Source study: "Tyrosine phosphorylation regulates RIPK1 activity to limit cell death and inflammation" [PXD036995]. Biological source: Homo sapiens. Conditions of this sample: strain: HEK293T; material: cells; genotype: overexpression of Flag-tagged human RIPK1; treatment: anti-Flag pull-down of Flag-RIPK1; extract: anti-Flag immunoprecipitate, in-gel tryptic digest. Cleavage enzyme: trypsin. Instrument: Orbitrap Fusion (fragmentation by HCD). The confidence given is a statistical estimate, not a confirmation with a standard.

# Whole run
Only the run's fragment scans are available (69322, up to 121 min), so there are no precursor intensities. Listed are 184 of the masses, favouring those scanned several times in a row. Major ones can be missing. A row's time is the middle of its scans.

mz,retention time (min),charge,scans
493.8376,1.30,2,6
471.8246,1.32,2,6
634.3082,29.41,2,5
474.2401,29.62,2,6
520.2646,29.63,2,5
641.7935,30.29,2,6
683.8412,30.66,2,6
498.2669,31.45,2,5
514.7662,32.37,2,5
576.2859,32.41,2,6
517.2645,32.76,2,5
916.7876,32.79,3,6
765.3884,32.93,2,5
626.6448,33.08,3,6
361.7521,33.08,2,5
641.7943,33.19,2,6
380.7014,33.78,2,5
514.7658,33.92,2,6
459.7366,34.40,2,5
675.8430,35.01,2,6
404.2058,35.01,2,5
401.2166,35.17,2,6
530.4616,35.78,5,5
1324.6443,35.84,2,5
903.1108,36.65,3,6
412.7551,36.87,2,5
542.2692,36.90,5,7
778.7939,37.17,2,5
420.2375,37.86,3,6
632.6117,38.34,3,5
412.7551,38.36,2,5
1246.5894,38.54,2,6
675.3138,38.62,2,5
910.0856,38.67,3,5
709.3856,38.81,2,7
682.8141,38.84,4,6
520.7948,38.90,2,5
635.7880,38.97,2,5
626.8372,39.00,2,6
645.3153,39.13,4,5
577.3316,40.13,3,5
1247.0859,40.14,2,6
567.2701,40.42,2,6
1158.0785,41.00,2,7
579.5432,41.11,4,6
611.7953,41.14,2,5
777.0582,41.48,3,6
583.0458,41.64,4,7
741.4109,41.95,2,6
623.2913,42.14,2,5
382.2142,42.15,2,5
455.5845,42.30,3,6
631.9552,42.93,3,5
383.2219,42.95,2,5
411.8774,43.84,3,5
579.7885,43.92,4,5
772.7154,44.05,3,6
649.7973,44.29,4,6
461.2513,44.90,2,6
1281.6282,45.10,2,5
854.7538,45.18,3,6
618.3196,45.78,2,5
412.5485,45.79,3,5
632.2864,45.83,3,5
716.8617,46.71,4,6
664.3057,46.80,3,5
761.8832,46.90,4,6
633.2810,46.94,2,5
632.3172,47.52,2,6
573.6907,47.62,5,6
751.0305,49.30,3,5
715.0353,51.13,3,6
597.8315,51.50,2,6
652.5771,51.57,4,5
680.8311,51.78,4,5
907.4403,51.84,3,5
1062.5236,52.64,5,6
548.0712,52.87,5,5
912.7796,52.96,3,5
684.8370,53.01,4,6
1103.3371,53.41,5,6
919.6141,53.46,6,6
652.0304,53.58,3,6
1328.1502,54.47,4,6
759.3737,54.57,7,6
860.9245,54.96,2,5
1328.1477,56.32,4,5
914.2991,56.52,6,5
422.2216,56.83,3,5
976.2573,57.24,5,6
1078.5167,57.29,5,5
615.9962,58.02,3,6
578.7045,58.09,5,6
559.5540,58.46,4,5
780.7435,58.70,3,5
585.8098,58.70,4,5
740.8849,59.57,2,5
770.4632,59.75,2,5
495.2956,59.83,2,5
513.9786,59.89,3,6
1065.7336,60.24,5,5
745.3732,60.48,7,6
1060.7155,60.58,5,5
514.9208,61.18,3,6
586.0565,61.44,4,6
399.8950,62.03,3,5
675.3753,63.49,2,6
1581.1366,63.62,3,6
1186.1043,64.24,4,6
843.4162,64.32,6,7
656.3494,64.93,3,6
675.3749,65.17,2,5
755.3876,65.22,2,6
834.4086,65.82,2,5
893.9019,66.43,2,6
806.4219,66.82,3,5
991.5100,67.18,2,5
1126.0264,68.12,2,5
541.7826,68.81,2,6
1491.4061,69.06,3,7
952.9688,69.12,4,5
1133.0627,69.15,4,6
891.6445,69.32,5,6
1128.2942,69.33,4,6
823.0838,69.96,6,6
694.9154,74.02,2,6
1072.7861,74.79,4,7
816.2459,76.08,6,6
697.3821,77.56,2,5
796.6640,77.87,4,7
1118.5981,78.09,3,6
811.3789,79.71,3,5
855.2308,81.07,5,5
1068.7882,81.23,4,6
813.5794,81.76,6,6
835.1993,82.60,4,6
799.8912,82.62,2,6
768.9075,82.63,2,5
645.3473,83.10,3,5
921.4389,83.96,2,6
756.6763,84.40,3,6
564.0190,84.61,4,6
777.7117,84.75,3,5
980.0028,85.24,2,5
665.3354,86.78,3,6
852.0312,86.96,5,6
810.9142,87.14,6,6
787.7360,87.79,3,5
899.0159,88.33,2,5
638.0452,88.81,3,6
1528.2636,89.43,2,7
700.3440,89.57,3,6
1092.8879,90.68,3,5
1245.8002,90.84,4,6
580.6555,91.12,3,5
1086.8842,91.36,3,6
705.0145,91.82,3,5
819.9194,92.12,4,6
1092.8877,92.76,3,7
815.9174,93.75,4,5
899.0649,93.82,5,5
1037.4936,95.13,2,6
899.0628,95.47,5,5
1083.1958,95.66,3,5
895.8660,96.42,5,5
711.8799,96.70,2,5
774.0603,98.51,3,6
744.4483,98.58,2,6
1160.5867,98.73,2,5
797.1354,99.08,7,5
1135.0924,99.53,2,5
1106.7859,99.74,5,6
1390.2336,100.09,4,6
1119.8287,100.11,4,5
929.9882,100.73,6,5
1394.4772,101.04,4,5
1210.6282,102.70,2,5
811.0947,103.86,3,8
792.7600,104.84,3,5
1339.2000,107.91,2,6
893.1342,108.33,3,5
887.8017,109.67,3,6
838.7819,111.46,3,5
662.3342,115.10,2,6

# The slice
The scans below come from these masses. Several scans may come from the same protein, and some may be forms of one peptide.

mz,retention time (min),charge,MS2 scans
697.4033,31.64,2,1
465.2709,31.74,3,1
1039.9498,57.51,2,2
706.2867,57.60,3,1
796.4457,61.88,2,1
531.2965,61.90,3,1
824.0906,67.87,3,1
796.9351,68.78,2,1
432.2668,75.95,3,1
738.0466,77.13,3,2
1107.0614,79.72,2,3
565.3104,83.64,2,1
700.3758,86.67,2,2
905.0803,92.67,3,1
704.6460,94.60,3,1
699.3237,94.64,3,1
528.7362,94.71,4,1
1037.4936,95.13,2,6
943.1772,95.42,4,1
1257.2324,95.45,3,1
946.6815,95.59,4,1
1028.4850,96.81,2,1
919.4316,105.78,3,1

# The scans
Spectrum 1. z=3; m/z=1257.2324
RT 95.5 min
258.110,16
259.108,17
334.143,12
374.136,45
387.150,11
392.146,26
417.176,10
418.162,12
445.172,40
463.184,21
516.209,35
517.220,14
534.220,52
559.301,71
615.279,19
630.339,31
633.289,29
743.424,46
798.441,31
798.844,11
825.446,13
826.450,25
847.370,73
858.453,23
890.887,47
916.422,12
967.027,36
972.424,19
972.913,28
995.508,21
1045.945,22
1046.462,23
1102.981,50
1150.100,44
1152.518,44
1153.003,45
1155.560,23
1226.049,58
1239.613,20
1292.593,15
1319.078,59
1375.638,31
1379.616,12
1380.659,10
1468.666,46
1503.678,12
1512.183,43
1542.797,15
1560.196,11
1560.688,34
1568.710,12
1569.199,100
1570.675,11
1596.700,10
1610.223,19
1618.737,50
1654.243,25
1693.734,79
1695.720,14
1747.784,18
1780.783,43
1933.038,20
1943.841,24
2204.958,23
Marked peaks:
| m/z | ion |
|---|---|
| 559.301 | y4 |
| 630.339 | y5 |
| 743.424 | y6 |
| 858.453 | y7 |
| 995.508 | y8 |
| 1292.593 | y10 |
| 1379.616 | y11 |
| 1596.700 | y13 |
| 798.844 | y13^2+ |
| 1693.734 | y14 |
| 847.370 | y14^2+ |
| 1780.783 | y15 |
| 890.887 | y15^2+ |
| 1943.841 | y16 |
| 972.424 | y16^2+ |
| 1045.945 | y17^2+ |
| 2204.958 | y18 |
| 1102.981 | y18^2+ |
| 1152.518 | y19^2+ |
| 1226.049 | y20^2+ |
| 1319.078 | y21^2+ |
| 1375.638 | y22^2+ |
| 1468.666 | y24^2+ |
| 1512.183 | y25^2+ |
| 1569.199 | y26^2+ |
| 1618.737 | y27^2+ |
| 1654.243 | y28^2+ |
| 392.146 | b3 |
| 463.184 | b4 |
| 534.220 | b5 |
| 633.289 | b6 |
| 1570.675 | b27^2+ |
| 1503.678 | y25-NH3^2+ |
| 1560.196 | y26-H2O^2+ |
| 1560.688 | y26-NH3^2+ |
| 1610.223 | y27-NH3^2+ |
| 259.108 | b2-H2O |
| 374.136 | b3-H2O |
| 445.172 | b4-H2O |
| 516.209 | b5-H2O |
| 615.279 | b6-H2O |
| 258.110 | int. DAA |
| 334.143 | int. FDA |
Possible peptides: {"EFDAAVNSGELWFVNFYSPGC(cam)SHC(cam)HDLAPTWR": "99%"}
Protein: DnaJ homolog subfamily C member 10 (DNAJC10, Q8IXB1)

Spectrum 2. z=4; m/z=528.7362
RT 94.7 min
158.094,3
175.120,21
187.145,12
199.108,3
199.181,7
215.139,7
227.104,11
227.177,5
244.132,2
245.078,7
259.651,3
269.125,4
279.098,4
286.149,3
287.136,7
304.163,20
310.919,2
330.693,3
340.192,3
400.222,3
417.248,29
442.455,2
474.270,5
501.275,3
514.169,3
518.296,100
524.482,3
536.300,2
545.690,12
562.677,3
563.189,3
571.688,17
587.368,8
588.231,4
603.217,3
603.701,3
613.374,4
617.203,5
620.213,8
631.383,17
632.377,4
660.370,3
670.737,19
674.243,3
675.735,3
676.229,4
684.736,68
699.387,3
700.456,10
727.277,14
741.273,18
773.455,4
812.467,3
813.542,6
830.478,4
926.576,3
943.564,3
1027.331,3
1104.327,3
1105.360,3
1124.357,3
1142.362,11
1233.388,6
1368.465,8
Marked peaks:
| m/z | ion |
|---|---|
| 175.120 | y1 |
| 304.163 | y2 |
| 417.248 | y3 |
| 518.296 | y4 |
| 259.651 | y4^2+ |
| 631.383 | y5 |
| 279.098 | b2 |
| 1027.331 | b8 |
| 1142.362 | b9 |
| 1368.465 | b11 |
| 158.094 | y1-NH3 |
| 286.149 | y2-H2O |
| 287.136 | y2-NH3 |
| 400.222 | y3-NH3 |
| 501.275 | y4-NH3 |
| 613.374 | y5-H2O |
| 1124.357 | b9-H2O |
| 524.482 | prec-NH3^4+ |
| 187.145 | int. IT-CO |
| 199.108 | int. PE-CO |
| 199.181 | int. II-CO |
| 215.139 | int. IT |
| 227.104 | int. PE |
| 227.177 | int. II |
Possible peptides: {"YDFGIYDDDPEIITLER with a calcium ion in place of two protons (+37.947 Da) (unlocalised)": "90%"}
Protein: DnaJ homolog subfamily C member 10 (DNAJC10, Q8IXB1)

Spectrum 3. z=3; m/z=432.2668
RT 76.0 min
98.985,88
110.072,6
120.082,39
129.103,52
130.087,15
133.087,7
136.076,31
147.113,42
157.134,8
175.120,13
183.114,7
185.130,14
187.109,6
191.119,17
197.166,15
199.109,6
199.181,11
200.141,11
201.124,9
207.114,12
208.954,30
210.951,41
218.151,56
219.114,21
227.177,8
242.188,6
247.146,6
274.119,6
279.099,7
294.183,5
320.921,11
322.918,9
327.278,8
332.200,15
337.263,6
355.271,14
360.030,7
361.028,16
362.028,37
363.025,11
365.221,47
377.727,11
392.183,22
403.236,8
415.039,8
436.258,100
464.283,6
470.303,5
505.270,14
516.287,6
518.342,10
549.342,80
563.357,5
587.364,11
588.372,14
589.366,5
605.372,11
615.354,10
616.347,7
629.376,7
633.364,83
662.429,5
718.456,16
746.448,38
Marked peaks:
| m/z | ion |
|---|---|
| 147.113 | y1 |
| 218.151 | y2 |
| 365.221 | y3 |
| 183.114 | y3^2+ |
| 436.258 | y4 |
| 549.342 | y5 |
| 662.429 | y6 |
| 242.188 | b2 |
| 355.271 | b3 |
| 633.364 | b5 |
| 746.448 | b6 |
| 129.103 | y1-H2O |
| 130.087 | y1-NH3 |
| 200.141 | y2-H2O |
| 201.124 | y2-NH3 |
| 337.263 | b3-H2O |
| 615.354 | b5-H2O |
| 327.278 | a3 |
| 605.372 | a5 |
| 718.456 | a6 |
| 157.134 | int. LA-CO |
| 185.130 | int. LA |
| 191.119 | int. AF-CO |
| 199.181 | int. IL-CO |
| 219.114 | int. AF |
| 227.177 | int. IL |
| 279.099 | int. YD |
| 332.200 | int. LAF |
| 392.183 | int. LYD |
| 403.236 | int. LAFA |
| 505.270 | int. ILYD |
| 120.082 | F immonium |
| 136.076 | Y immonium |
Possible peptides: {"KILYDILAFAK": "99%"}
Protein: DnaJ homolog subfamily C member 10 (DNAJC10, Q8IXB1)

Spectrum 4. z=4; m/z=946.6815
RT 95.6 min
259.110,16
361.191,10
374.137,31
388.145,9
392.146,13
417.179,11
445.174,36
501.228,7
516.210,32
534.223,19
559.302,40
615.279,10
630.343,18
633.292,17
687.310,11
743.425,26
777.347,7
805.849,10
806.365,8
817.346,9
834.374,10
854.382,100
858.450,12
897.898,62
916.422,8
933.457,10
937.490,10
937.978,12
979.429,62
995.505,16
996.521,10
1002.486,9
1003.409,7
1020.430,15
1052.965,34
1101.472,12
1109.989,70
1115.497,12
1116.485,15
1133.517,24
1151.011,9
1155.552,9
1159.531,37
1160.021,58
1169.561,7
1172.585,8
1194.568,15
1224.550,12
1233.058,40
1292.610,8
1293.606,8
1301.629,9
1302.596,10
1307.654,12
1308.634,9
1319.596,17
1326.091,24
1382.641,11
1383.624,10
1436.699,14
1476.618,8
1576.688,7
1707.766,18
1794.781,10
Compared with scan 1, the neutral mass is about 14.02 Da heavier. Recurring here: that scan's b5, b6, y4, y5, y6, y7, y8 and y10. Shifted by that mass, divided by the ion's charge: that scan's y13^2+ to 805.849, y14 to 1707.766, y14^2+ to 854.382, y15 to 1794.781, y15^2+ to 897.898.
Marked peaks:
| m/z | ion |
|---|---|
| 559.302 | y4 |
| 630.343 | y5 |
| 743.425 | y6 |
| 858.450 | y7 |
| 995.505 | y8 |
| 1155.552 | y9 |
| 1292.610 | y10 |
| 777.347 | y12^2+ |
| 805.849 | y13^2+ |
| 1707.766 | y14 |
| 854.382 | y14^2+ |
| 1794.781 | y15 |
| 897.898 | y15^2+ |
| 979.429 | y16^2+ |
| 1052.965 | y17^2+ |
| 1109.989 | y18^2+ |
| 1159.531 | y19^2+ |
| 1233.058 | y20^2+ |
| 1326.091 | y21^2+ |
| 1382.641 | y22^2+ |
| 392.146 | b3 |
| 534.223 | b5 |
| 633.292 | b6 |
| 834.374 | b8 |
| 1020.430 | b10 |
| 1133.517 | b11 |
| 1319.596 | b12 |
| 1101.472 | y18-NH3^2+ |
| 1151.011 | y19-NH3^2+ |
| 1224.550 | y20-NH3^2+ |
| 259.110 | b2-H2O |
| 374.137 | b3-H2O |
| 445.174 | b4-H2O |
| 516.210 | b5-H2O |
| 615.279 | b6-H2O |
| 817.346 | b8-NH3 |
| 1003.409 | b10-NH3 |
| 1115.497 | b11-H2O |
| 1116.485 | b11-NH3 |
| 361.191 | int. FVN |
| 388.145 | int. NSGE |
| 1293.606 | y10 M+1 |
Possible peptides: {"EFDAAVNSGELWFVNFYSPGC(pam)SHC(cam)HDLAPTWR": "70%", "other": "30%"}
Protein: DnaJ homolog subfamily C member 10 (DNAJC10, Q8IXB1), if the peptide is right

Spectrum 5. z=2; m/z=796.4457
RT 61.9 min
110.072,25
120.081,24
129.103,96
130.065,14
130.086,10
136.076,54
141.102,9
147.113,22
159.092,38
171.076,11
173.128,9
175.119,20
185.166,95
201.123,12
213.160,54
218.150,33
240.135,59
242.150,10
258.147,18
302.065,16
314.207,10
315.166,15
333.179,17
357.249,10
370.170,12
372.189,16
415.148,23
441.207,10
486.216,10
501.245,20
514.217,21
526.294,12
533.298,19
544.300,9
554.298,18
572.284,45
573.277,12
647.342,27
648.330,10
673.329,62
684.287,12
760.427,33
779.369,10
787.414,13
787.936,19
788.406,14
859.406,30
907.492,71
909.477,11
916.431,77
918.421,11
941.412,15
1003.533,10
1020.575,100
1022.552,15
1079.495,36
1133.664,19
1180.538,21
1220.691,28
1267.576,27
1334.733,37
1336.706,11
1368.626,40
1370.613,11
Marked peaks:
| m/z | ion |
|---|---|
| 147.113 | y1 |
| 218.150 | y2 |
| 333.179 | y3 |
| 533.298 | y5 |
| 647.342 | y6 |
| 760.427 | y7 |
| 907.492 | y8 |
| 1020.575 | y9 |
| 1133.664 | y10 |
| 1220.691 | y11 |
| 1334.733 | y12 |
| 258.147 | b2 |
| 372.189 | b3 |
| 129.103 | y1-H2O |
| 130.086 | y1-NH3 |
| 201.123 | y2-NH3 |
| 315.166 | y3-H2O |
| 240.135 | b2-H2O |
| 441.207 | b4-H2O |
| 554.298 | b5-H2O |
| 787.936 | prec-NH3^2+ |
| 314.207 | int. SIL |
| 120.081 | F immonium |
Possible peptides: {"EKNSILFLNSLDAK": "99%"}
Protein: DnaJ homolog subfamily C member 10 (DNAJC10, Q8IXB1)

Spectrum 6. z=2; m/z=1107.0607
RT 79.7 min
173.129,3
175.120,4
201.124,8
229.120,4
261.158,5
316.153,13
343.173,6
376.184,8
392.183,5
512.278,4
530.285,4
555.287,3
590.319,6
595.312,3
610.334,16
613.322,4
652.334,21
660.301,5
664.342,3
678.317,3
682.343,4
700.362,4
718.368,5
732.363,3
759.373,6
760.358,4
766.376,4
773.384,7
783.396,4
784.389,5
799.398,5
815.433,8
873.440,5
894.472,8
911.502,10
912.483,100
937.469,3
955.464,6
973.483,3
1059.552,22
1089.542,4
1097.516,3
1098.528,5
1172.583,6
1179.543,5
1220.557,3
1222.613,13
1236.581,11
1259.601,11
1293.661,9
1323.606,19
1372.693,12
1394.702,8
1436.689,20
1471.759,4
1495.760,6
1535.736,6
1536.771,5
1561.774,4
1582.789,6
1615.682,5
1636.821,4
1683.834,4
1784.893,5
Marked peaks:
| m/z | ion |
|---|---|
| 261.158 | y2 |
| 376.184 | y3 |
| 590.319 | y5 |
| 815.433 | y8 |
| 912.483 | y9 |
| 1059.552 | y10 |
| 1222.613 | y11 |
| 1293.661 | y12 |
| 1394.702 | y13 |
| 1582.789 | y15 |
| 1683.834 | y16 |
| 1784.893 | y17 |
| 201.124 | b2 |
| 316.153 | b3 |
| 530.285 | b5 |
| 718.368 | b7 |
| 1495.760 | b14 |
| 894.472 | y9-H2O |
| 512.278 | b5-H2O |
| 613.322 | b6-H2O |
| 700.362 | b7-H2O |
| 973.483 | b10-H2O |
| 173.129 | a2 |
| 229.120 | int. LD |
Possible peptides: {"SLDITTSTTAYFPPGATLN(deam)NK": "95%", "SLDITTSTTAYFPPGATLNN(deam)K": "5%"}
Protein: DnaJ homolog subfamily C member 10 (DNAJC10, Q8IXB1)

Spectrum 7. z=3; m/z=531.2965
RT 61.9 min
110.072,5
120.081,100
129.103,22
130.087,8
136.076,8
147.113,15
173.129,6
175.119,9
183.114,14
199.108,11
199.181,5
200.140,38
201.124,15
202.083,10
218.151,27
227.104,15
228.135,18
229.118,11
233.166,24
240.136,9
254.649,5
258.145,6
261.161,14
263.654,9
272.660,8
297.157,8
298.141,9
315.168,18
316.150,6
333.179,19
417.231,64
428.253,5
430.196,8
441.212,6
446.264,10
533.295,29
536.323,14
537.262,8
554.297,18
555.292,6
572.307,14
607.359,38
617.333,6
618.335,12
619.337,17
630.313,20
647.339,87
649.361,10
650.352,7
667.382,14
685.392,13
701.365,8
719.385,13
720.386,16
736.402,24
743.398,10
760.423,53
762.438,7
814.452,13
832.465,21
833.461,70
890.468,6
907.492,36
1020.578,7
Same neutral mass as scan 5, at another charge and at about the same time. The peaks in common include that scan's y1, y2, y3, y5, y6, y7, y8 and y9.
Marked peaks:
| m/z | ion |
|---|---|
| 147.113 | y1 |
| 218.151 | y2 |
| 333.179 | y3 |
| 446.264 | y4 |
| 533.295 | y5 |
| 647.339 | y6 |
| 760.423 | y7 |
| 907.492 | y8 |
| 1020.578 | y9 |
| 258.145 | b2 |
| 572.307 | b5 |
| 685.392 | b6 |
| 832.465 | b7 |
| 129.103 | y1-H2O |
| 130.087 | y1-NH3 |
| 200.140 | y2-H2O |
| 201.124 | y2-NH3 |
| 315.168 | y3-H2O |
| 316.150 | y3-NH3 |
| 428.253 | y4-H2O |
| 630.313 | y6-NH3 |
| 743.398 | y7-NH3 |
| 890.468 | y8-NH3 |
| 240.136 | b2-H2O |
| 441.212 | b4-H2O |
| 554.297 | b5-H2O |
| 667.382 | b6-H2O |
| 814.452 | b7-H2O |
| 202.083 | int. NS |
| 228.135 | int. LN |
| 233.166 | int. LF-CO |
| 261.161 | int. LF |
| 430.196 | int. NSLD |
| 120.081 | F immonium |
Possible peptides: {"EKNSILFLNSLDAK": "99%"}
Protein: DnaJ homolog subfamily C member 10 (DNAJC10, Q8IXB1)
Further peaks fit a co-eluting peptide: IDPEAFITR/2 at m/z 531.29, with y1 175.119, b2 229.118, y4 536.323, y5 607.359, y6 736.402, y7 833.461

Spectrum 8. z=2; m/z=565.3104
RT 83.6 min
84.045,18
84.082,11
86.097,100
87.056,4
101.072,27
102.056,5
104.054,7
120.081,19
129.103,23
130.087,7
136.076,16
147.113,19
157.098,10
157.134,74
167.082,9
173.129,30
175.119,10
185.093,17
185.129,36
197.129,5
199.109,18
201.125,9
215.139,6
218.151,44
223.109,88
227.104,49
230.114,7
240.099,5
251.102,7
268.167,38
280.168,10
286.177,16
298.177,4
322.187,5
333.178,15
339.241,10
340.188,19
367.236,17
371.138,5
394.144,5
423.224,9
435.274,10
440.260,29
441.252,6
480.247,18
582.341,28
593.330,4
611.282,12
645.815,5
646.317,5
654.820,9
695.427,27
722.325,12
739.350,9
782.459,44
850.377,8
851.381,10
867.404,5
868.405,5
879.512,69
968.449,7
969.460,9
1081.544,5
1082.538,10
Marked peaks:
| m/z | ion |
|---|---|
| 175.119 | y1 |
| 322.187 | y2 |
| 435.274 | y3 |
| 582.341 | y4 |
| 695.427 | y5 |
| 782.459 | y6 |
| 879.512 | y7 |
| 440.260 | y7^2+ |
| 251.102 | b2 |
| 223.109 | a2 |
| 280.168 | int. PSL-H2O |
| 298.177 | int. PSL |
| 86.097 | L/I immonium |
| 120.081 | F immonium |
| 136.076 | Y immonium |
Possible peptides: {"SYPSLFIFR": "99%"}
Protein: DnaJ homolog subfamily C member 10 (DNAJC10, Q8IXB1)

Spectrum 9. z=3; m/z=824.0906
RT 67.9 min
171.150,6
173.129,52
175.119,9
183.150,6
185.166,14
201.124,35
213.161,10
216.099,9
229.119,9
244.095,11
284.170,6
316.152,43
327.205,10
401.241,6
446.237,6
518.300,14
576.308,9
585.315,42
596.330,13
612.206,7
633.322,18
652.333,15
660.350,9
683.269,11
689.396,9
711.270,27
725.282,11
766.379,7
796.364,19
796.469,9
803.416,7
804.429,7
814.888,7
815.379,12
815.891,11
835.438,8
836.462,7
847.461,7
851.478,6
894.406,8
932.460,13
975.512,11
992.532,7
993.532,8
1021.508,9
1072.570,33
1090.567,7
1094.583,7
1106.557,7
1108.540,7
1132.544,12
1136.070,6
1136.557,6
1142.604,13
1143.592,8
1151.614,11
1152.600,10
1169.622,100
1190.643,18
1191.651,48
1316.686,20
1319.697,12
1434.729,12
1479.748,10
Relative to scan 6, this peptide measures about 257.14 Da heavier. Recurring here: scan 6's b2 and b3. Shifted by that mass: that scan's y2 to 518.300 (y4 here), y3 to 633.322 (y5 here), y5 to 847.461 (y7 here), y8 to 1072.570 (y10 here), y9 to 1169.622 (y11 here).
Marked peaks:
| m/z | ion |
|---|---|
| 518.300 | y4 |
| 633.322 | y5 |
| 847.461 | y7 |
| 975.512 | y9 |
| 1072.570 | y10 |
| 1169.622 | y11 |
| 585.315 | y11^2+ |
| 1316.686 | y12 |
| 1479.748 | y13 |
| 1021.508 | y19^2+ |
| 201.124 | b2 |
| 316.152 | b3 |
| 1151.614 | y11-H2O |
| 1152.600 | y11-NH3 |
| 576.308 | y11-H2O^2+ |
| 1136.557 | b11-H2O |
| 173.129 | a2 |
| 229.119 | int. LD |
Possible peptides: {"SLDITTSTTAYFPPGATLN(deam)NKEK": "95%"}
Protein: DnaJ homolog subfamily C member 10 (DNAJC10, Q8IXB1)

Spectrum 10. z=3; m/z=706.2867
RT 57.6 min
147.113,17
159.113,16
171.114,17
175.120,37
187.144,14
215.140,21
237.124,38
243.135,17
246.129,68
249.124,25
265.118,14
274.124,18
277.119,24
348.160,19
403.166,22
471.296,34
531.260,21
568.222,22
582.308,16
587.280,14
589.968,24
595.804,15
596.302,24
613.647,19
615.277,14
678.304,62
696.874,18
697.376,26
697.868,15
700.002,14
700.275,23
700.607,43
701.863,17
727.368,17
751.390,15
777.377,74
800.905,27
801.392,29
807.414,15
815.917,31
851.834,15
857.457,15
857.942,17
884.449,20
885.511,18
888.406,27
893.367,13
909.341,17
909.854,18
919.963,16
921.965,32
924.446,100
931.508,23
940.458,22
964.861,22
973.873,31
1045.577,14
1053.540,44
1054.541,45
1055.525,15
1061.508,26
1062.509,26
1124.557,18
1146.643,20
Marked peaks:
| m/z | ion |
|---|---|
| 175.120 | y1 |
| 888.406 | y6 |
| 851.834 | y13^2+ |
| 909.341 | y14^2+ |
| 973.873 | y15^2+ |
| 171.114 | b2 |
| 964.861 | y15-H2O^2+ |
| 700.275 | prec-H2O^3+ |
| 700.607 | prec-NH3^3+ |
Possible peptides: {"GLEDNQGGQYESWNYYR plus a calcium ion in place of two protons (+37.947 Da), site not determined": "40%", "other": "60%"}
Protein: DnaJ homolog subfamily C member 10 (DNAJC10, Q8IXB1), if the peptide is right

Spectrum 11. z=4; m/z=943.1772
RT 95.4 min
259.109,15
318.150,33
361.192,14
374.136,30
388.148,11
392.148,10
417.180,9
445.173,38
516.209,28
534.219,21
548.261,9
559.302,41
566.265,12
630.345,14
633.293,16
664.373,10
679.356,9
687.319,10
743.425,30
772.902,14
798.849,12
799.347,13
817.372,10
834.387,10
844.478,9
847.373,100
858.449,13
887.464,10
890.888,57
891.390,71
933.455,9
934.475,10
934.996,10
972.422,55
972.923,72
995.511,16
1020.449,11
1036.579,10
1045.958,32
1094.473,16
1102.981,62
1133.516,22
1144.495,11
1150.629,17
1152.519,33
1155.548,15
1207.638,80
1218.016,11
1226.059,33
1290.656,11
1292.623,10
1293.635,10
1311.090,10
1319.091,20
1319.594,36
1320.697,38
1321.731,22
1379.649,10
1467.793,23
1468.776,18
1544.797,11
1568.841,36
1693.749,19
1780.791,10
The same neutral mass as scan 1, in a different charge state and at about the same time. Recurring here: scan 1's y15, y15^2+, y16^2+, y17^2+, y18^2+, y19^2+, y20^2+ and y21^2+.
Marked peaks:
| m/z | ion |
|---|---|
| 559.302 | y4 |
| 630.345 | y5 |
| 743.425 | y6 |
| 858.449 | y7 |
| 995.511 | y8 |
| 1155.548 | y9 |
| 1292.623 | y10 |
| 1379.649 | y11 |
| 798.849 | y13^2+ |
| 1693.749 | y14 |
| 847.373 | y14^2+ |
| 1780.791 | y15 |
| 890.888 | y15^2+ |
| 972.422 | y16^2+ |
| 1045.958 | y17^2+ |
| 1102.981 | y18^2+ |
| 1152.519 | y19^2+ |
| 1226.059 | y20^2+ |
| 1319.091 | y21^2+ |
| 392.148 | b3 |
| 534.219 | b5 |
| 633.293 | b6 |
| 891.390 | b9 |
| 1020.449 | b10 |
| 1133.516 | b11 |
| 1319.594 | b12 |
| 1094.473 | y18-NH3^2+ |
| 259.109 | b2-H2O |
| 374.136 | b3-H2O |
| 445.173 | b4-H2O |
| 516.209 | b5-H2O |
| 361.192 | int. FVN |
| 388.148 | int. NSGE |
| 799.347 | y13^2+ M+1 |
| 972.923 | y16^2+ M+1 |
| 1293.635 | y10 M+1 |
Possible peptides: {"EFDAAVNSGELWFVNFYSPGC(cam)SHC(cam)HDLAPTWR": "99%"}
Protein: DnaJ homolog subfamily C member 10 (DNAJC10, Q8IXB1)

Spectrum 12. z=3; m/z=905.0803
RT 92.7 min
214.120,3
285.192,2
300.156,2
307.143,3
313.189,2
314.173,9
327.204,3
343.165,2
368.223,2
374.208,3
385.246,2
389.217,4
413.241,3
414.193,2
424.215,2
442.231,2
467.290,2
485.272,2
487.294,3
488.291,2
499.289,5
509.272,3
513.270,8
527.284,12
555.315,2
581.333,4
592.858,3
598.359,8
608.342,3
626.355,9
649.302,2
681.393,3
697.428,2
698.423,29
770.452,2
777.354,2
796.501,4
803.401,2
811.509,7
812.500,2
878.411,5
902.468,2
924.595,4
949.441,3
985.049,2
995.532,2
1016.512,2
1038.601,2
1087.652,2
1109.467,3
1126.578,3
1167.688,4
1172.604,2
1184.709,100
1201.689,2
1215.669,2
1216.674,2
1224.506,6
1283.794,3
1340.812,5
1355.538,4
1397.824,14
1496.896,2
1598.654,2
Marked peaks:
| m/z | ion |
|---|---|
| 307.143 | y2 |
| 649.302 | y5 |
| 777.354 | y6 |
| 878.411 | y7 |
| 949.441 | y8 |
| 1109.467 | y9 |
| 1224.506 | y10 |
| 1355.538 | y11 |
| 1598.654 | y13 |
| 803.401 | b8 |
| 902.468 | b9 |
| 1016.512 | b10 |
| 1172.604 | b12 |
Possible peptides: {"LSGM(ox)LDGLVNVGWMDC(cam)ATQDNLC(cam)K": "90%"}
Protein: DnaJ homolog subfamily C member 10 (DNAJC10, Q8IXB1)
Further peaks fit a co-eluting peptide: IAEVGGVPYLLPLVNQK/2 at m/z 905.54, with b3 314.173, y3 389.217, b4 413.241, b6 527.284, b7 626.355, y6 698.423, y7 811.509, y8 924.595, y9 1087.652, y10 1184.709, y13 1397.824, y14 1496.896

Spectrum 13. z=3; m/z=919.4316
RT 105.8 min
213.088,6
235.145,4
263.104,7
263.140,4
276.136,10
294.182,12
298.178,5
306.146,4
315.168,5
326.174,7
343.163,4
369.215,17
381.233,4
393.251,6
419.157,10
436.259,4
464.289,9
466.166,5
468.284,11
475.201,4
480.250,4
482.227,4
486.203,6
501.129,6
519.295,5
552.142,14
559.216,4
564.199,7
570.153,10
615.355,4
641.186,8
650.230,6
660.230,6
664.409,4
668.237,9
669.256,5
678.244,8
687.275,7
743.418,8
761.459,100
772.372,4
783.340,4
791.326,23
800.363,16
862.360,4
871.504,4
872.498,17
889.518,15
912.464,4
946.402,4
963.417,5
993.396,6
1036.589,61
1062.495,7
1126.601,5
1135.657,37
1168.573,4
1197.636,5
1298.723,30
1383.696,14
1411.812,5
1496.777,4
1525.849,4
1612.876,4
Marked peaks:
| m/z | ion |
|---|---|
| 294.182 | y2 |
| 393.251 | y3 |
| 464.289 | y4 |
| 664.409 | y6 |
| 761.459 | y7 |
| 381.233 | y7^2+ |
| 889.518 | y8 |
| 1036.589 | y9 |
| 1135.657 | y10 |
| 1298.723 | y11 |
| 1411.812 | y12 |
| 1525.849 | y13 |
| 1612.876 | y14 |
| 263.104 | b2 |
| 501.129 | b4 |
| 871.504 | y8-H2O |
| 872.498 | y8-NH3 |
| 436.259 | y8-H2O^2+ |
| 570.153 | b5-H2O |
| 641.186 | b6-H2O |
| 213.088 | int. PD |
| 235.145 | int. YV-CO |
| 263.140 | int. YV |
| 276.136 | int. FQ |
| 298.178 | int. PSL |
| 315.168 | int. SNL |
| 326.174 | int. PDI |
| 343.163 | int. SSAP |
| 369.215 | int. PSLA |
| 468.284 | int. PSLAV |
| 475.201 | int. IC(cam)SN |
| 486.203 | int. PDIC(cam) |
| 615.355 | int. PSLAVF |
| 687.275 | int. PDIC(cam)SN |
Possible peptides: {"FDC(triox)SSAPDIC(cam)SNLYVFQPSLAVFK": "85%", "other": "15%"}
Protein: DnaJ homolog subfamily C member 10 (DNAJC10, Q8IXB1)

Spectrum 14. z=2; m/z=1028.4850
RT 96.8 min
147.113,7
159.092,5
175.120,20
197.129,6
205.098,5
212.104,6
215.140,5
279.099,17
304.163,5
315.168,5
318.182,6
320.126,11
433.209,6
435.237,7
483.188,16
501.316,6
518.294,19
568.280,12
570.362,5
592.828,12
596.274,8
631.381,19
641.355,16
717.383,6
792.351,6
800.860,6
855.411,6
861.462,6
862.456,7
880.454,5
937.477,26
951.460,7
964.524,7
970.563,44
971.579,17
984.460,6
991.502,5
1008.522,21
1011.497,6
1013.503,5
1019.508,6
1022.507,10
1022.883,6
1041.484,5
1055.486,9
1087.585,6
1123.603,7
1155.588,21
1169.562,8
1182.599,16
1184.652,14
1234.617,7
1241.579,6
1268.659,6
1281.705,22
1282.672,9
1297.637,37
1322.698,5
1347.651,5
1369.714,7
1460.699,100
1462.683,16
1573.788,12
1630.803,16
Marked peaks:
| m/z | ion |
|---|---|
| 175.120 | y1 |
| 304.163 | y2 |
| 518.294 | y4 |
| 631.381 | y5 |
| 970.563 | y8 |
| 1182.599 | y10 |
| 1297.637 | y11 |
| 1460.699 | y12 |
| 1573.788 | y13 |
| 1630.803 | y14 |
| 279.099 | b2 |
| 483.188 | b4 |
| 596.274 | b5 |
| 568.280 | a5 |
| 197.129 | int. IT-H2O |
| 205.098 | int. FG |
| 215.140 | int. IT |
| 318.182 | int. FGI |
| 320.126 | int. DFG |
| 433.209 | int. DFGI |
Possible peptides: {"YDFGIYDD(-h2o)DPEIITLER": "45%", "YDFGIYDDD(-h2o)PEIITLER": "40%"}
Protein: DnaJ homolog subfamily C member 10 (DNAJC10, Q8IXB1)

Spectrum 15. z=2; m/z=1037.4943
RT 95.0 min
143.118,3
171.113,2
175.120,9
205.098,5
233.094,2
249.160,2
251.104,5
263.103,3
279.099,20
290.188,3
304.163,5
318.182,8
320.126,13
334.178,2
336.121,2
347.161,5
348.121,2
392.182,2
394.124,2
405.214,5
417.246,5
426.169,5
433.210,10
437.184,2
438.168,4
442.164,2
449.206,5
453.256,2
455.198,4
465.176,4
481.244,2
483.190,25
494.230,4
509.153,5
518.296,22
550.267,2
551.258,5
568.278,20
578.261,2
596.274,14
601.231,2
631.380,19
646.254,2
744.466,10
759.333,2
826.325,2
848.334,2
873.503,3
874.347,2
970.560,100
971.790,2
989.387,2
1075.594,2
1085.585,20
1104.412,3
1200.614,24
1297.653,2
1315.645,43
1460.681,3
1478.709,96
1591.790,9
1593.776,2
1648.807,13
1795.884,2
Compared with scan 2, this peptide measures about 37.94 Da lighter. Shared peaks include scan 2's b2, y1, y2, y3, y4 and y5. Shifted by that mass: that scan's b8 to 989.387, b9 to 1104.412.
Marked peaks:
| m/z | ion |
|---|---|
| 175.120 | y1 |
| 304.163 | y2 |
| 417.246 | y3 |
| 518.296 | y4 |
| 631.380 | y5 |
| 744.466 | y6 |
| 873.503 | y7 |
| 970.560 | y8 |
| 1085.585 | y9 |
| 1200.614 | y10 |
| 1315.645 | y11 |
| 1478.709 | y12 |
| 1591.790 | y13 |
| 1648.807 | y14 |
| 1795.884 | y15 |
| 279.099 | b2 |
| 426.169 | b3 |
| 483.190 | b4 |
| 596.274 | b5 |
| 759.333 | b6 |
| 989.387 | b8 |
| 1104.412 | b9 |
| 1460.681 | y12-H2O |
| 465.176 | b4-H2O |
| 578.261 | b5-H2O |
| 251.104 | a2 |
| 568.278 | a5 |
| 143.118 | int. GI-CO |
| 171.113 | int. GI |
| 205.098 | int. FG |
| 263.103 | int. DF |
| 318.182 | int. FGI |
| 320.126 | int. DFG |
| 334.178 | int. GIY |
| 392.182 | int. IYD |
| 394.124 | int. YDD |
| 433.210 | int. DFGI |
| 449.206 | int. GIYD |
| 481.244 | int. FGIY |
| 509.153 | int. YDDD |
Possible peptides: {"YDFGIYDDDPEIITLER": "99%"}
Protein: DnaJ homolog subfamily C member 10 (DNAJC10, Q8IXB1)

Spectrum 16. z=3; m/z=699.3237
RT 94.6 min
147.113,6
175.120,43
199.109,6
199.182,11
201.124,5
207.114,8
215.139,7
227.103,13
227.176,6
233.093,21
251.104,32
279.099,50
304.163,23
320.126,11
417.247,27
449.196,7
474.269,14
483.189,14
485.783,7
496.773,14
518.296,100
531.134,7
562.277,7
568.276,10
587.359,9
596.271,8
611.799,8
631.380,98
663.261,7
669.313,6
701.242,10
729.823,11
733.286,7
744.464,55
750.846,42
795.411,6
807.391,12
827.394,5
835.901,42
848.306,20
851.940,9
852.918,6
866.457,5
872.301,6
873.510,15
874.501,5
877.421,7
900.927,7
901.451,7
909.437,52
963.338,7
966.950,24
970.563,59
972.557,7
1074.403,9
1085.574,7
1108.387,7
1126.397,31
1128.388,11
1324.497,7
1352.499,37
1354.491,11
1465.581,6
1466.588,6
Compared with scan 15, the neutral mass is about 21.98 Da heavier. Recurring here: that scan's y1, y2, y3, y4, y5, y6, y7 and y8. Shifted by that mass: that scan's b9 to 1126.397.
Marked peaks:
| m/z | ion |
|---|---|
| 175.120 | y1 |
| 304.163 | y2 |
| 417.247 | y3 |
| 518.296 | y4 |
| 631.380 | y5 |
| 744.464 | y6 |
| 873.510 | y7 |
| 970.563 | y8 |
| 485.783 | y8^2+ |
| 611.799 | y10^2+ |
| 669.313 | y11^2+ |
| 750.846 | y12^2+ |
| 807.391 | y13^2+ |
| 835.901 | y14^2+ |
| 909.437 | y15^2+ |
| 966.950 | y16^2+ |
| 279.099 | b2 |
| 483.189 | b4 |
| 596.271 | b5 |
| 1126.397 | b9 |
| 1352.499 | b11 |
| 1465.581 | b12 |
| 827.394 | y14-NH3^2+ |
| 900.927 | y15-NH3^2+ |
| 1108.387 | b9-H2O |
| 251.104 | a2 |
| 568.276 | a5 |
| 1324.497 | a11 |
| 199.109 | int. PE-CO |
| 199.182 | int. II-CO |
| 215.139 | int. IT |
| 227.103 | int. PE |
| 227.176 | int. II |
| 320.126 | int. DFG |
| 531.134 | int. YDD(na)D |
| 1466.588 | b12 M+1 |
Possible peptides: {"YDFGIYDDDPEIITLER with a sodium ion in place of a proton (+21.982 Da); the site is not settled": "90%"}
Protein: DnaJ homolog subfamily C member 10 (DNAJC10, Q8IXB1)

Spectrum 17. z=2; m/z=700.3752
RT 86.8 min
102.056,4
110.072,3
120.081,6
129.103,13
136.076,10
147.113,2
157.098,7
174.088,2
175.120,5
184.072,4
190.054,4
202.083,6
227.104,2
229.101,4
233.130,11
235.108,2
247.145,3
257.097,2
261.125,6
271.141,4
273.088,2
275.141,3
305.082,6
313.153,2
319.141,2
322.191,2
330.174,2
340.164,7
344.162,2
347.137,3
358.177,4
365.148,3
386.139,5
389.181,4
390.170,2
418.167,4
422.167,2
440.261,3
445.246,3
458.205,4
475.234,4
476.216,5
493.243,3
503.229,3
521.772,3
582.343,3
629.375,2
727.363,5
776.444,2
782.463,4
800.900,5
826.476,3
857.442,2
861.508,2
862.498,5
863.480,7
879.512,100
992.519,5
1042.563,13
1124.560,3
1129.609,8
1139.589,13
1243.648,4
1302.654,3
Compared with scan 8, this peptide measures about 270.13 Da heavier. Shared peaks include scan 8's y1, y2, y4, y6, y7 and y7^2+.
Marked peaks:
| m/z | ion |
|---|---|
| 175.120 | y1 |
| 322.191 | y2 |
| 582.343 | y4 |
| 782.463 | y6 |
| 879.512 | y7 |
| 440.261 | y7^2+ |
| 1129.609 | y9 |
| 1243.648 | y10 |
| 157.098 | b2 |
| 271.141 | b3 |
| 358.177 | b4 |
| 861.508 | y7-H2O |
| 340.164 | b4-H2O |
| 503.229 | b5-H2O |
| 129.103 | a2 |
| 174.088 | int. NS-CO |
| 184.072 | int. NS-H2O |
| 202.083 | int. NS |
| 233.130 | int. YP-CO |
| 261.125 | int. YP |
| 347.137 | int. NSY-H2O |
| 365.148 | int. NSY |
| 445.246 | int. PSLF |
| 120.081 | F immonium |
| 136.076 | Y immonium |
Possible peptides: {"GVNSYPSLFIFR": "99%"}
Protein: DnaJ homolog subfamily C member 10 (DNAJC10, Q8IXB1)

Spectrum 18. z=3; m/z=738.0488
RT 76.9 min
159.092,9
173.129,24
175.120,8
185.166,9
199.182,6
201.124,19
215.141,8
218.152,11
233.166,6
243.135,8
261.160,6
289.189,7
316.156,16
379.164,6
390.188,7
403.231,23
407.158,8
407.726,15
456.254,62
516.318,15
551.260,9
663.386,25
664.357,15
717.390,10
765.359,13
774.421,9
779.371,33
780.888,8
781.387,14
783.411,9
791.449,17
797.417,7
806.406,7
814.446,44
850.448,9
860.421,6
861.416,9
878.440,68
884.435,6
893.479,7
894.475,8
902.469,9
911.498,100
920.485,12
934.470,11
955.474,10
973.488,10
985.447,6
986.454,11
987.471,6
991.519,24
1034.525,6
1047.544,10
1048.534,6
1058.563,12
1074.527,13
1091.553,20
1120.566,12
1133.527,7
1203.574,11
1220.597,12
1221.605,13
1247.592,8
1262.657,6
Relative to scan 6, the neutral mass is about 0.98 Da lighter. Recurring here: that scan's b2, b3 and y2. Shifted by that mass: scan 6's y8 to 814.446, y9 to 911.498, y10 to 1058.563.
Marked peaks:
| m/z | ion |
|---|---|
| 261.160 | y2 |
| 717.390 | y7 |
| 814.446 | y8 |
| 407.726 | y8^2+ |
| 911.498 | y9 |
| 456.254 | y9^2+ |
| 1058.563 | y10 |
| 201.124 | b2 |
| 316.156 | b3 |
| 797.417 | y8-NH3 |
| 893.479 | y9-H2O |
| 894.475 | y9-NH3 |
| 973.488 | b10-H2O |
| 173.129 | a2 |
Possible peptides: {"SLDITTSTTAYFPPGATLNNK": "90%"}
Protein: DnaJ homolog subfamily C member 10 (DNAJC10, Q8IXB1)
Further peaks fit a co-eluting peptide: LGEHNIDVLEGNEQFINAAK/3 at m/z 737.71, with y2 218.152, y3 289.189, y4 403.231, y5 516.318, b5 551.260, y6 663.386, b7 779.371, y7 791.449, b8 878.440, y8 920.485, b9 991.519, y9 1034.525, y10 1091.553, b10 1120.566, y11 1220.597

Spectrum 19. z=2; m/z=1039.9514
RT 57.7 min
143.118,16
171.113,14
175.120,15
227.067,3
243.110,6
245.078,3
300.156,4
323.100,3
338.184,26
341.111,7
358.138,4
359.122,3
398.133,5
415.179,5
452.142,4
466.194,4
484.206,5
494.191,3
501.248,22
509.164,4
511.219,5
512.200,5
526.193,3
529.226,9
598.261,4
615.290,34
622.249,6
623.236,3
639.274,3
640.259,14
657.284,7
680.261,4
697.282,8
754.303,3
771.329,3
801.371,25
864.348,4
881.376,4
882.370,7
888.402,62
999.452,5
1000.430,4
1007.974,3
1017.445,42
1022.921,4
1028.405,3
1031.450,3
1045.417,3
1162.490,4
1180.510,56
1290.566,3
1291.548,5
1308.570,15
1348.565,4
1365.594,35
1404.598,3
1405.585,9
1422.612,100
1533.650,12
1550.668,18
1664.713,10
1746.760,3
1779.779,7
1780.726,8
Marked peaks:
| m/z | ion |
|---|---|
| 175.120 | y1 |
| 338.184 | y2 |
| 501.248 | y3 |
| 615.290 | y4 |
| 801.371 | y5 |
| 888.402 | y6 |
| 1017.445 | y7 |
| 1180.510 | y8 |
| 1308.570 | y9 |
| 1365.594 | y10 |
| 1422.612 | y11 |
| 1550.668 | y12 |
| 1664.713 | y13 |
| 171.113 | b2 |
| 300.156 | b3 |
| 415.179 | b4 |
| 529.226 | b5 |
| 657.284 | b6 |
| 771.329 | b8 |
| 598.261 | y4-NH3 |
| 1162.490 | y8-H2O |
| 1290.566 | y9-H2O |
| 1291.548 | y9-NH3 |
| 1348.565 | y10-NH3 |
| 1404.598 | y11-H2O |
| 1405.585 | y11-NH3 |
| 1533.650 | y12-NH3 |
| 511.219 | b5-H2O |
| 512.200 | b5-NH3 |
| 639.274 | b6-H2O |
| 640.259 | b6-NH3 |
| 697.282 | b7-NH3 |
| 754.303 | b8-NH3 |
| 881.376 | b9-H2O |
| 882.370 | b9-NH3 |
| 1045.417 | b10-NH3 |
| 143.118 | a2 |
| 227.067 | int. ED-H2O |
| 243.110 | int. NQ |
| 245.078 | int. ED |
| 341.111 | int. EDN-H2O |
| 358.138 | int. DNQ |
| 359.122 | int. EDN |
Possible peptides: {"GLEDNQGGQYESWNYYR": "99%"}
Protein: DnaJ homolog subfamily C member 10 (DNAJC10, Q8IXB1)

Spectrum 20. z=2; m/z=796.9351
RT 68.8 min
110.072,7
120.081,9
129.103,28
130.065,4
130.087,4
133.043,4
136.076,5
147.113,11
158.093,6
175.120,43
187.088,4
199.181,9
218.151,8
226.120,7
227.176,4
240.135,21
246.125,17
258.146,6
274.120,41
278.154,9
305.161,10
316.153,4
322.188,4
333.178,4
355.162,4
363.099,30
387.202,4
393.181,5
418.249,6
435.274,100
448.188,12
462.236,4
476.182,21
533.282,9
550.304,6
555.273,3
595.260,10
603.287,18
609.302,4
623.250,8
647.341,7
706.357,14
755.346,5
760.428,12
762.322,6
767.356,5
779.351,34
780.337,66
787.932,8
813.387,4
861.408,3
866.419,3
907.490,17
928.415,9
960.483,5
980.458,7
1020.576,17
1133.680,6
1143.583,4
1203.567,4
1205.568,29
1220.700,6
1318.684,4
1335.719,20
Compared with scan 5, this peptide measures about 0.98 Da heavier. The peaks in common include scan 5's y1, y2, y3, y6, y7, y8, y9 and y11. Shifted by that mass: that scan's y12 to 1335.719.
Marked peaks:
| m/z | ion |
|---|---|
| 147.113 | y1 |
| 218.151 | y2 |
| 333.178 | y3 |
| 647.341 | y6 |
| 760.428 | y7 |
| 907.490 | y8 |
| 1020.576 | y9 |
| 1220.700 | y11 |
| 1335.719 | y12 |
| 258.146 | b2 |
| 129.103 | y1-H2O |
| 130.087 | y1-NH3 |
| 316.153 | y3-NH3 |
| 1318.684 | y12-NH3 |
| 240.135 | b2-H2O |
| 355.162 | b3-H2O |
| 787.932 | prec-H2O^2+ |
| 462.236 | int. FLNS |
| 120.081 | F immonium |
Possible peptides: {"EKN(deam)SILFLNSLDAK": "99%"}
Protein: DnaJ homolog subfamily C member 10 (DNAJC10, Q8IXB1)

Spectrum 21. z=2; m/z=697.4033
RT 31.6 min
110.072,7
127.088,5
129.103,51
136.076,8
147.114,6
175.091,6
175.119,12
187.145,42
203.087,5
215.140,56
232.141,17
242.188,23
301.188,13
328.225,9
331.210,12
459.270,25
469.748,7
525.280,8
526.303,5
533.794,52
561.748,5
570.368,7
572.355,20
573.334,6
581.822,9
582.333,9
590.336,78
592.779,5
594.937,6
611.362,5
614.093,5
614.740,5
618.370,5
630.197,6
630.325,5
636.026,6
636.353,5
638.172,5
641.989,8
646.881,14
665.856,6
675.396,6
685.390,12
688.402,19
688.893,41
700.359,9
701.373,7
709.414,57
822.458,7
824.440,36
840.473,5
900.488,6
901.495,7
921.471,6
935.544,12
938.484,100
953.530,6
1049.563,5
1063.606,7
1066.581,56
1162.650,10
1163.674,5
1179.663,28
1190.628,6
Marked peaks:
| m/z | ion |
|---|---|
| 175.119 | y1 |
| 232.141 | y2 |
| 331.210 | y3 |
| 459.270 | y4 |
| 572.355 | y5 |
| 709.414 | y6 |
| 824.440 | y7 |
| 938.484 | y8 |
| 469.748 | y8^2+ |
| 1066.581 | y9 |
| 533.794 | y9^2+ |
| 1179.663 | y10 |
| 590.336 | y10^2+ |
| 646.881 | y11^2+ |
| 215.140 | b2 |
| 328.225 | b3 |
| 570.368 | b5 |
| 685.390 | b6 |
| 822.458 | b7 |
| 935.544 | b8 |
| 1049.563 | y9-NH3 |
| 525.280 | y9-NH3^2+ |
| 187.145 | a2 |
| 688.402 | prec-H2O^2+ |
| 688.893 | prec-NH3^2+ |
| 242.188 | int. LK |
| 110.072 | H immonium |
Possible peptides: {"TLLKNDHIQVGR": "99%"}
Protein: DnaJ homolog subfamily C member 10 (DNAJC10, Q8IXB1)

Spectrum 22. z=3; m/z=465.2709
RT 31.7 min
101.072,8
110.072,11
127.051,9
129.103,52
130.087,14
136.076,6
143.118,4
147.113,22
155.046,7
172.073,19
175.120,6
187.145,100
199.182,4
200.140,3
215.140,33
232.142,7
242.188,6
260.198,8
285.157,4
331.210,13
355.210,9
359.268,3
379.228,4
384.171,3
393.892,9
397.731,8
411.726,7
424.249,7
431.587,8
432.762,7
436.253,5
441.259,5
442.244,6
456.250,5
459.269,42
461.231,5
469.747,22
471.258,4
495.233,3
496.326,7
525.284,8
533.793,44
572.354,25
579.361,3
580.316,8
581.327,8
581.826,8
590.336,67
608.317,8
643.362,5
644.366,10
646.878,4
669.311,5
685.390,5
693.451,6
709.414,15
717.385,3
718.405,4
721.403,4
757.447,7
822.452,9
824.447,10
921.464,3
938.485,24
Same neutral mass as scan 21, at another charge and at about the same time. Shared peaks include that scan's y5, y6, y7, y8, y8^2+, y9^2+, y10^2+ and y11^2+.
Marked peaks:
| m/z | ion |
|---|---|
| 175.120 | y1 |
| 232.142 | y2 |
| 331.210 | y3 |
| 459.269 | y4 |
| 572.354 | y5 |
| 709.414 | y6 |
| 355.210 | y6^2+ |
| 824.447 | y7 |
| 938.485 | y8 |
| 469.747 | y8^2+ |
| 533.793 | y9^2+ |
| 590.336 | y10^2+ |
| 393.892 | y10^3+ |
| 646.878 | y11^2+ |
| 431.587 | y11^3+ |
| 215.140 | b2 |
| 685.390 | b6 |
| 822.452 | b7 |
| 411.726 | b7^2+ |
| 441.259 | y4-H2O |
| 442.244 | y4-NH3 |
| 921.464 | y8-NH3 |
| 461.231 | y8-NH3^2+ |
| 525.284 | y9-NH3^2+ |
| 581.327 | y10-H2O^2+ |
| 187.145 | a2 |
| 242.188 | int. LK |
| 471.258 | int. LKND |
| 495.233 | int. KNDH |
| 101.072 | Q immonium |
| 110.072 | H immonium |
| 581.826 | y10-H2O^2+ M+1 |
Possible peptides: {"TLLKNDHIQVGR": "99%"}
Protein: DnaJ homolog subfamily C member 10 (DNAJC10, Q8IXB1)
Further peaks fit a co-eluting peptide: GNLM(ox)HVLK/2 at m/z 464.26, with y1 147.113, b2 172.073, y2 260.198, b3 285.157, y3 359.268, y4 496.326, y5 643.362

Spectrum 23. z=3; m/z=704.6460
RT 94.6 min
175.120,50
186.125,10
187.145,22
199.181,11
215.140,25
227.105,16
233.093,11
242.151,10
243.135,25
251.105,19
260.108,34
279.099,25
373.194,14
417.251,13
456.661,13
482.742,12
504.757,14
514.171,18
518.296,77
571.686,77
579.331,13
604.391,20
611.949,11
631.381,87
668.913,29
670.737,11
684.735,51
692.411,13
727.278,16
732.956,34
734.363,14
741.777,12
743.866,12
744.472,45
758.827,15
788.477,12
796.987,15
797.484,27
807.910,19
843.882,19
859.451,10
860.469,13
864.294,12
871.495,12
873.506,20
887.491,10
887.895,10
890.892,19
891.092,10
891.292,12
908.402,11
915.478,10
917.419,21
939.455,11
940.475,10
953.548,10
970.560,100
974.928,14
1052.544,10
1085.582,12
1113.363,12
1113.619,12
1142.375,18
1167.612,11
Same neutral mass as scan 2, at another charge and at about the same time. Recurring here: that scan's b2, b9, y1, y3, y4 and y5.
Marked peaks:
| m/z | ion |
|---|---|
| 175.120 | y1 |
| 417.251 | y3 |
| 518.296 | y4 |
| 631.381 | y5 |
| 744.472 | y6 |
| 873.506 | y7 |
| 970.560 | y8 |
| 1085.582 | y9 |
| 758.827 | y12^2+ |
| 843.882 | y14^2+ |
| 917.419 | y15^2+ |
| 611.949 | y15^3+ |
| 974.928 | y16^2+ |
| 279.099 | b2 |
| 1142.375 | b9 |
| 953.548 | y8-NH3 |
| 908.402 | y15-H2O^2+ |
| 251.105 | a2 |
| 187.145 | int. IT-CO |
| 215.140 | int. IT |
| 227.105 | int. PE |
| 243.135 | int. EI |
Possible peptides: {"YDFGIYDDDPEIITLER, carrying a calcium ion in place of two protons (+37.947 Da) at an undetermined site": "90%"}
Protein: DnaJ homolog subfamily C member 10 (DNAJC10, Q8IXB1)

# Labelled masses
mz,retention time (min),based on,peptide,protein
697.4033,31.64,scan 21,TLLKNDHIQVGR,DNAJC10
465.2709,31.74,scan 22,TLLKNDHIQVGR,DNAJC10
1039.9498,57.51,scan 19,GLEDNQGGQYESWNYYR,DNAJC10
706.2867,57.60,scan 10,"GLEDNQGGQYESWNYYR, carrying a calcium ion in place of two protons (+37.947 Da) at an undetermined site (only a guess)","DNAJC10, if the peptide is right"
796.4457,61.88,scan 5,EKNSILFLNSLDAK,DNAJC10
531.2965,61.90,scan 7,EKNSILFLNSLDAK,DNAJC10
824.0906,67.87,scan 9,SLDITTSTTAYFPPGATLN(deam)NKEK,DNAJC10
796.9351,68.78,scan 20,EKN(deam)SILFLNSLDAK,DNAJC10
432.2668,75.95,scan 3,KILYDILAFAK,DNAJC10
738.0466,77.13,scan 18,SLDITTSTTAYFPPGATLNNK,DNAJC10
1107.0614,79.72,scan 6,SLDITTSTTAYFPPGATLN(deam)NK (site uncertain),DNAJC10
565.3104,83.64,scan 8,SYPSLFIFR,DNAJC10
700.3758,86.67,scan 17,GVNSYPSLFIFR,DNAJC10
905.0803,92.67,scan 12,LSGM(ox)LDGLVNVGWMDC(cam)ATQDNLC(cam)K,DNAJC10
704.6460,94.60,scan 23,"YDFGIYDDDPEIITLER, carrying a calcium ion in place of two protons (+37.947 Da) at an undetermined site",DNAJC10
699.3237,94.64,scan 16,YDFGIYDDDPEIITLER with a sodium ion in place of a proton (+21.982 Da) (unlocalised),DNAJC10
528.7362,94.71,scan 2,"YDFGIYDDDPEIITLER and a calcium ion in place of two protons (+37.947 Da), position not fixed by the fragments",DNAJC10
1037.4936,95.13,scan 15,YDFGIYDDDPEIITLER,DNAJC10
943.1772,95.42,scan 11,EFDAAVNSGELWFVNFYSPGC(cam)SHC(cam)HDLAPTWR,DNAJC10
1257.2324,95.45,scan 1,EFDAAVNSGELWFVNFYSPGC(cam)SHC(cam)HDLAPTWR,DNAJC10
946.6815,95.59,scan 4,EFDAAVNSGELWFVNFYSPGC(pam)SHC(cam)HDLAPTWR (uncertain),"DNAJC10, if the peptide is right"
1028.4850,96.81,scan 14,YDFGIYDD(-h2o)DPEIITLER (site uncertain),DNAJC10
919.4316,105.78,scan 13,FDC(triox)SSAPDIC(cam)SNLYVFQPSLAVFK,DNAJC10

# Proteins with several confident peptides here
- Scans 1, 2, 3, 5, 6, 7, 8, 9, 11, 12, 13, 14, 15, 16, 17, 18, 19, 20, 21, 22 and 23: 12 peptides of DnaJ homolog subfamily C member 10 (DNAJC10, Q8IXB1). These scans cover residues 103-136, 138-169, 197-208, 279-337, 389-424 and 438-448 of its 793 residues. Scans 4 and 10 may belong here too.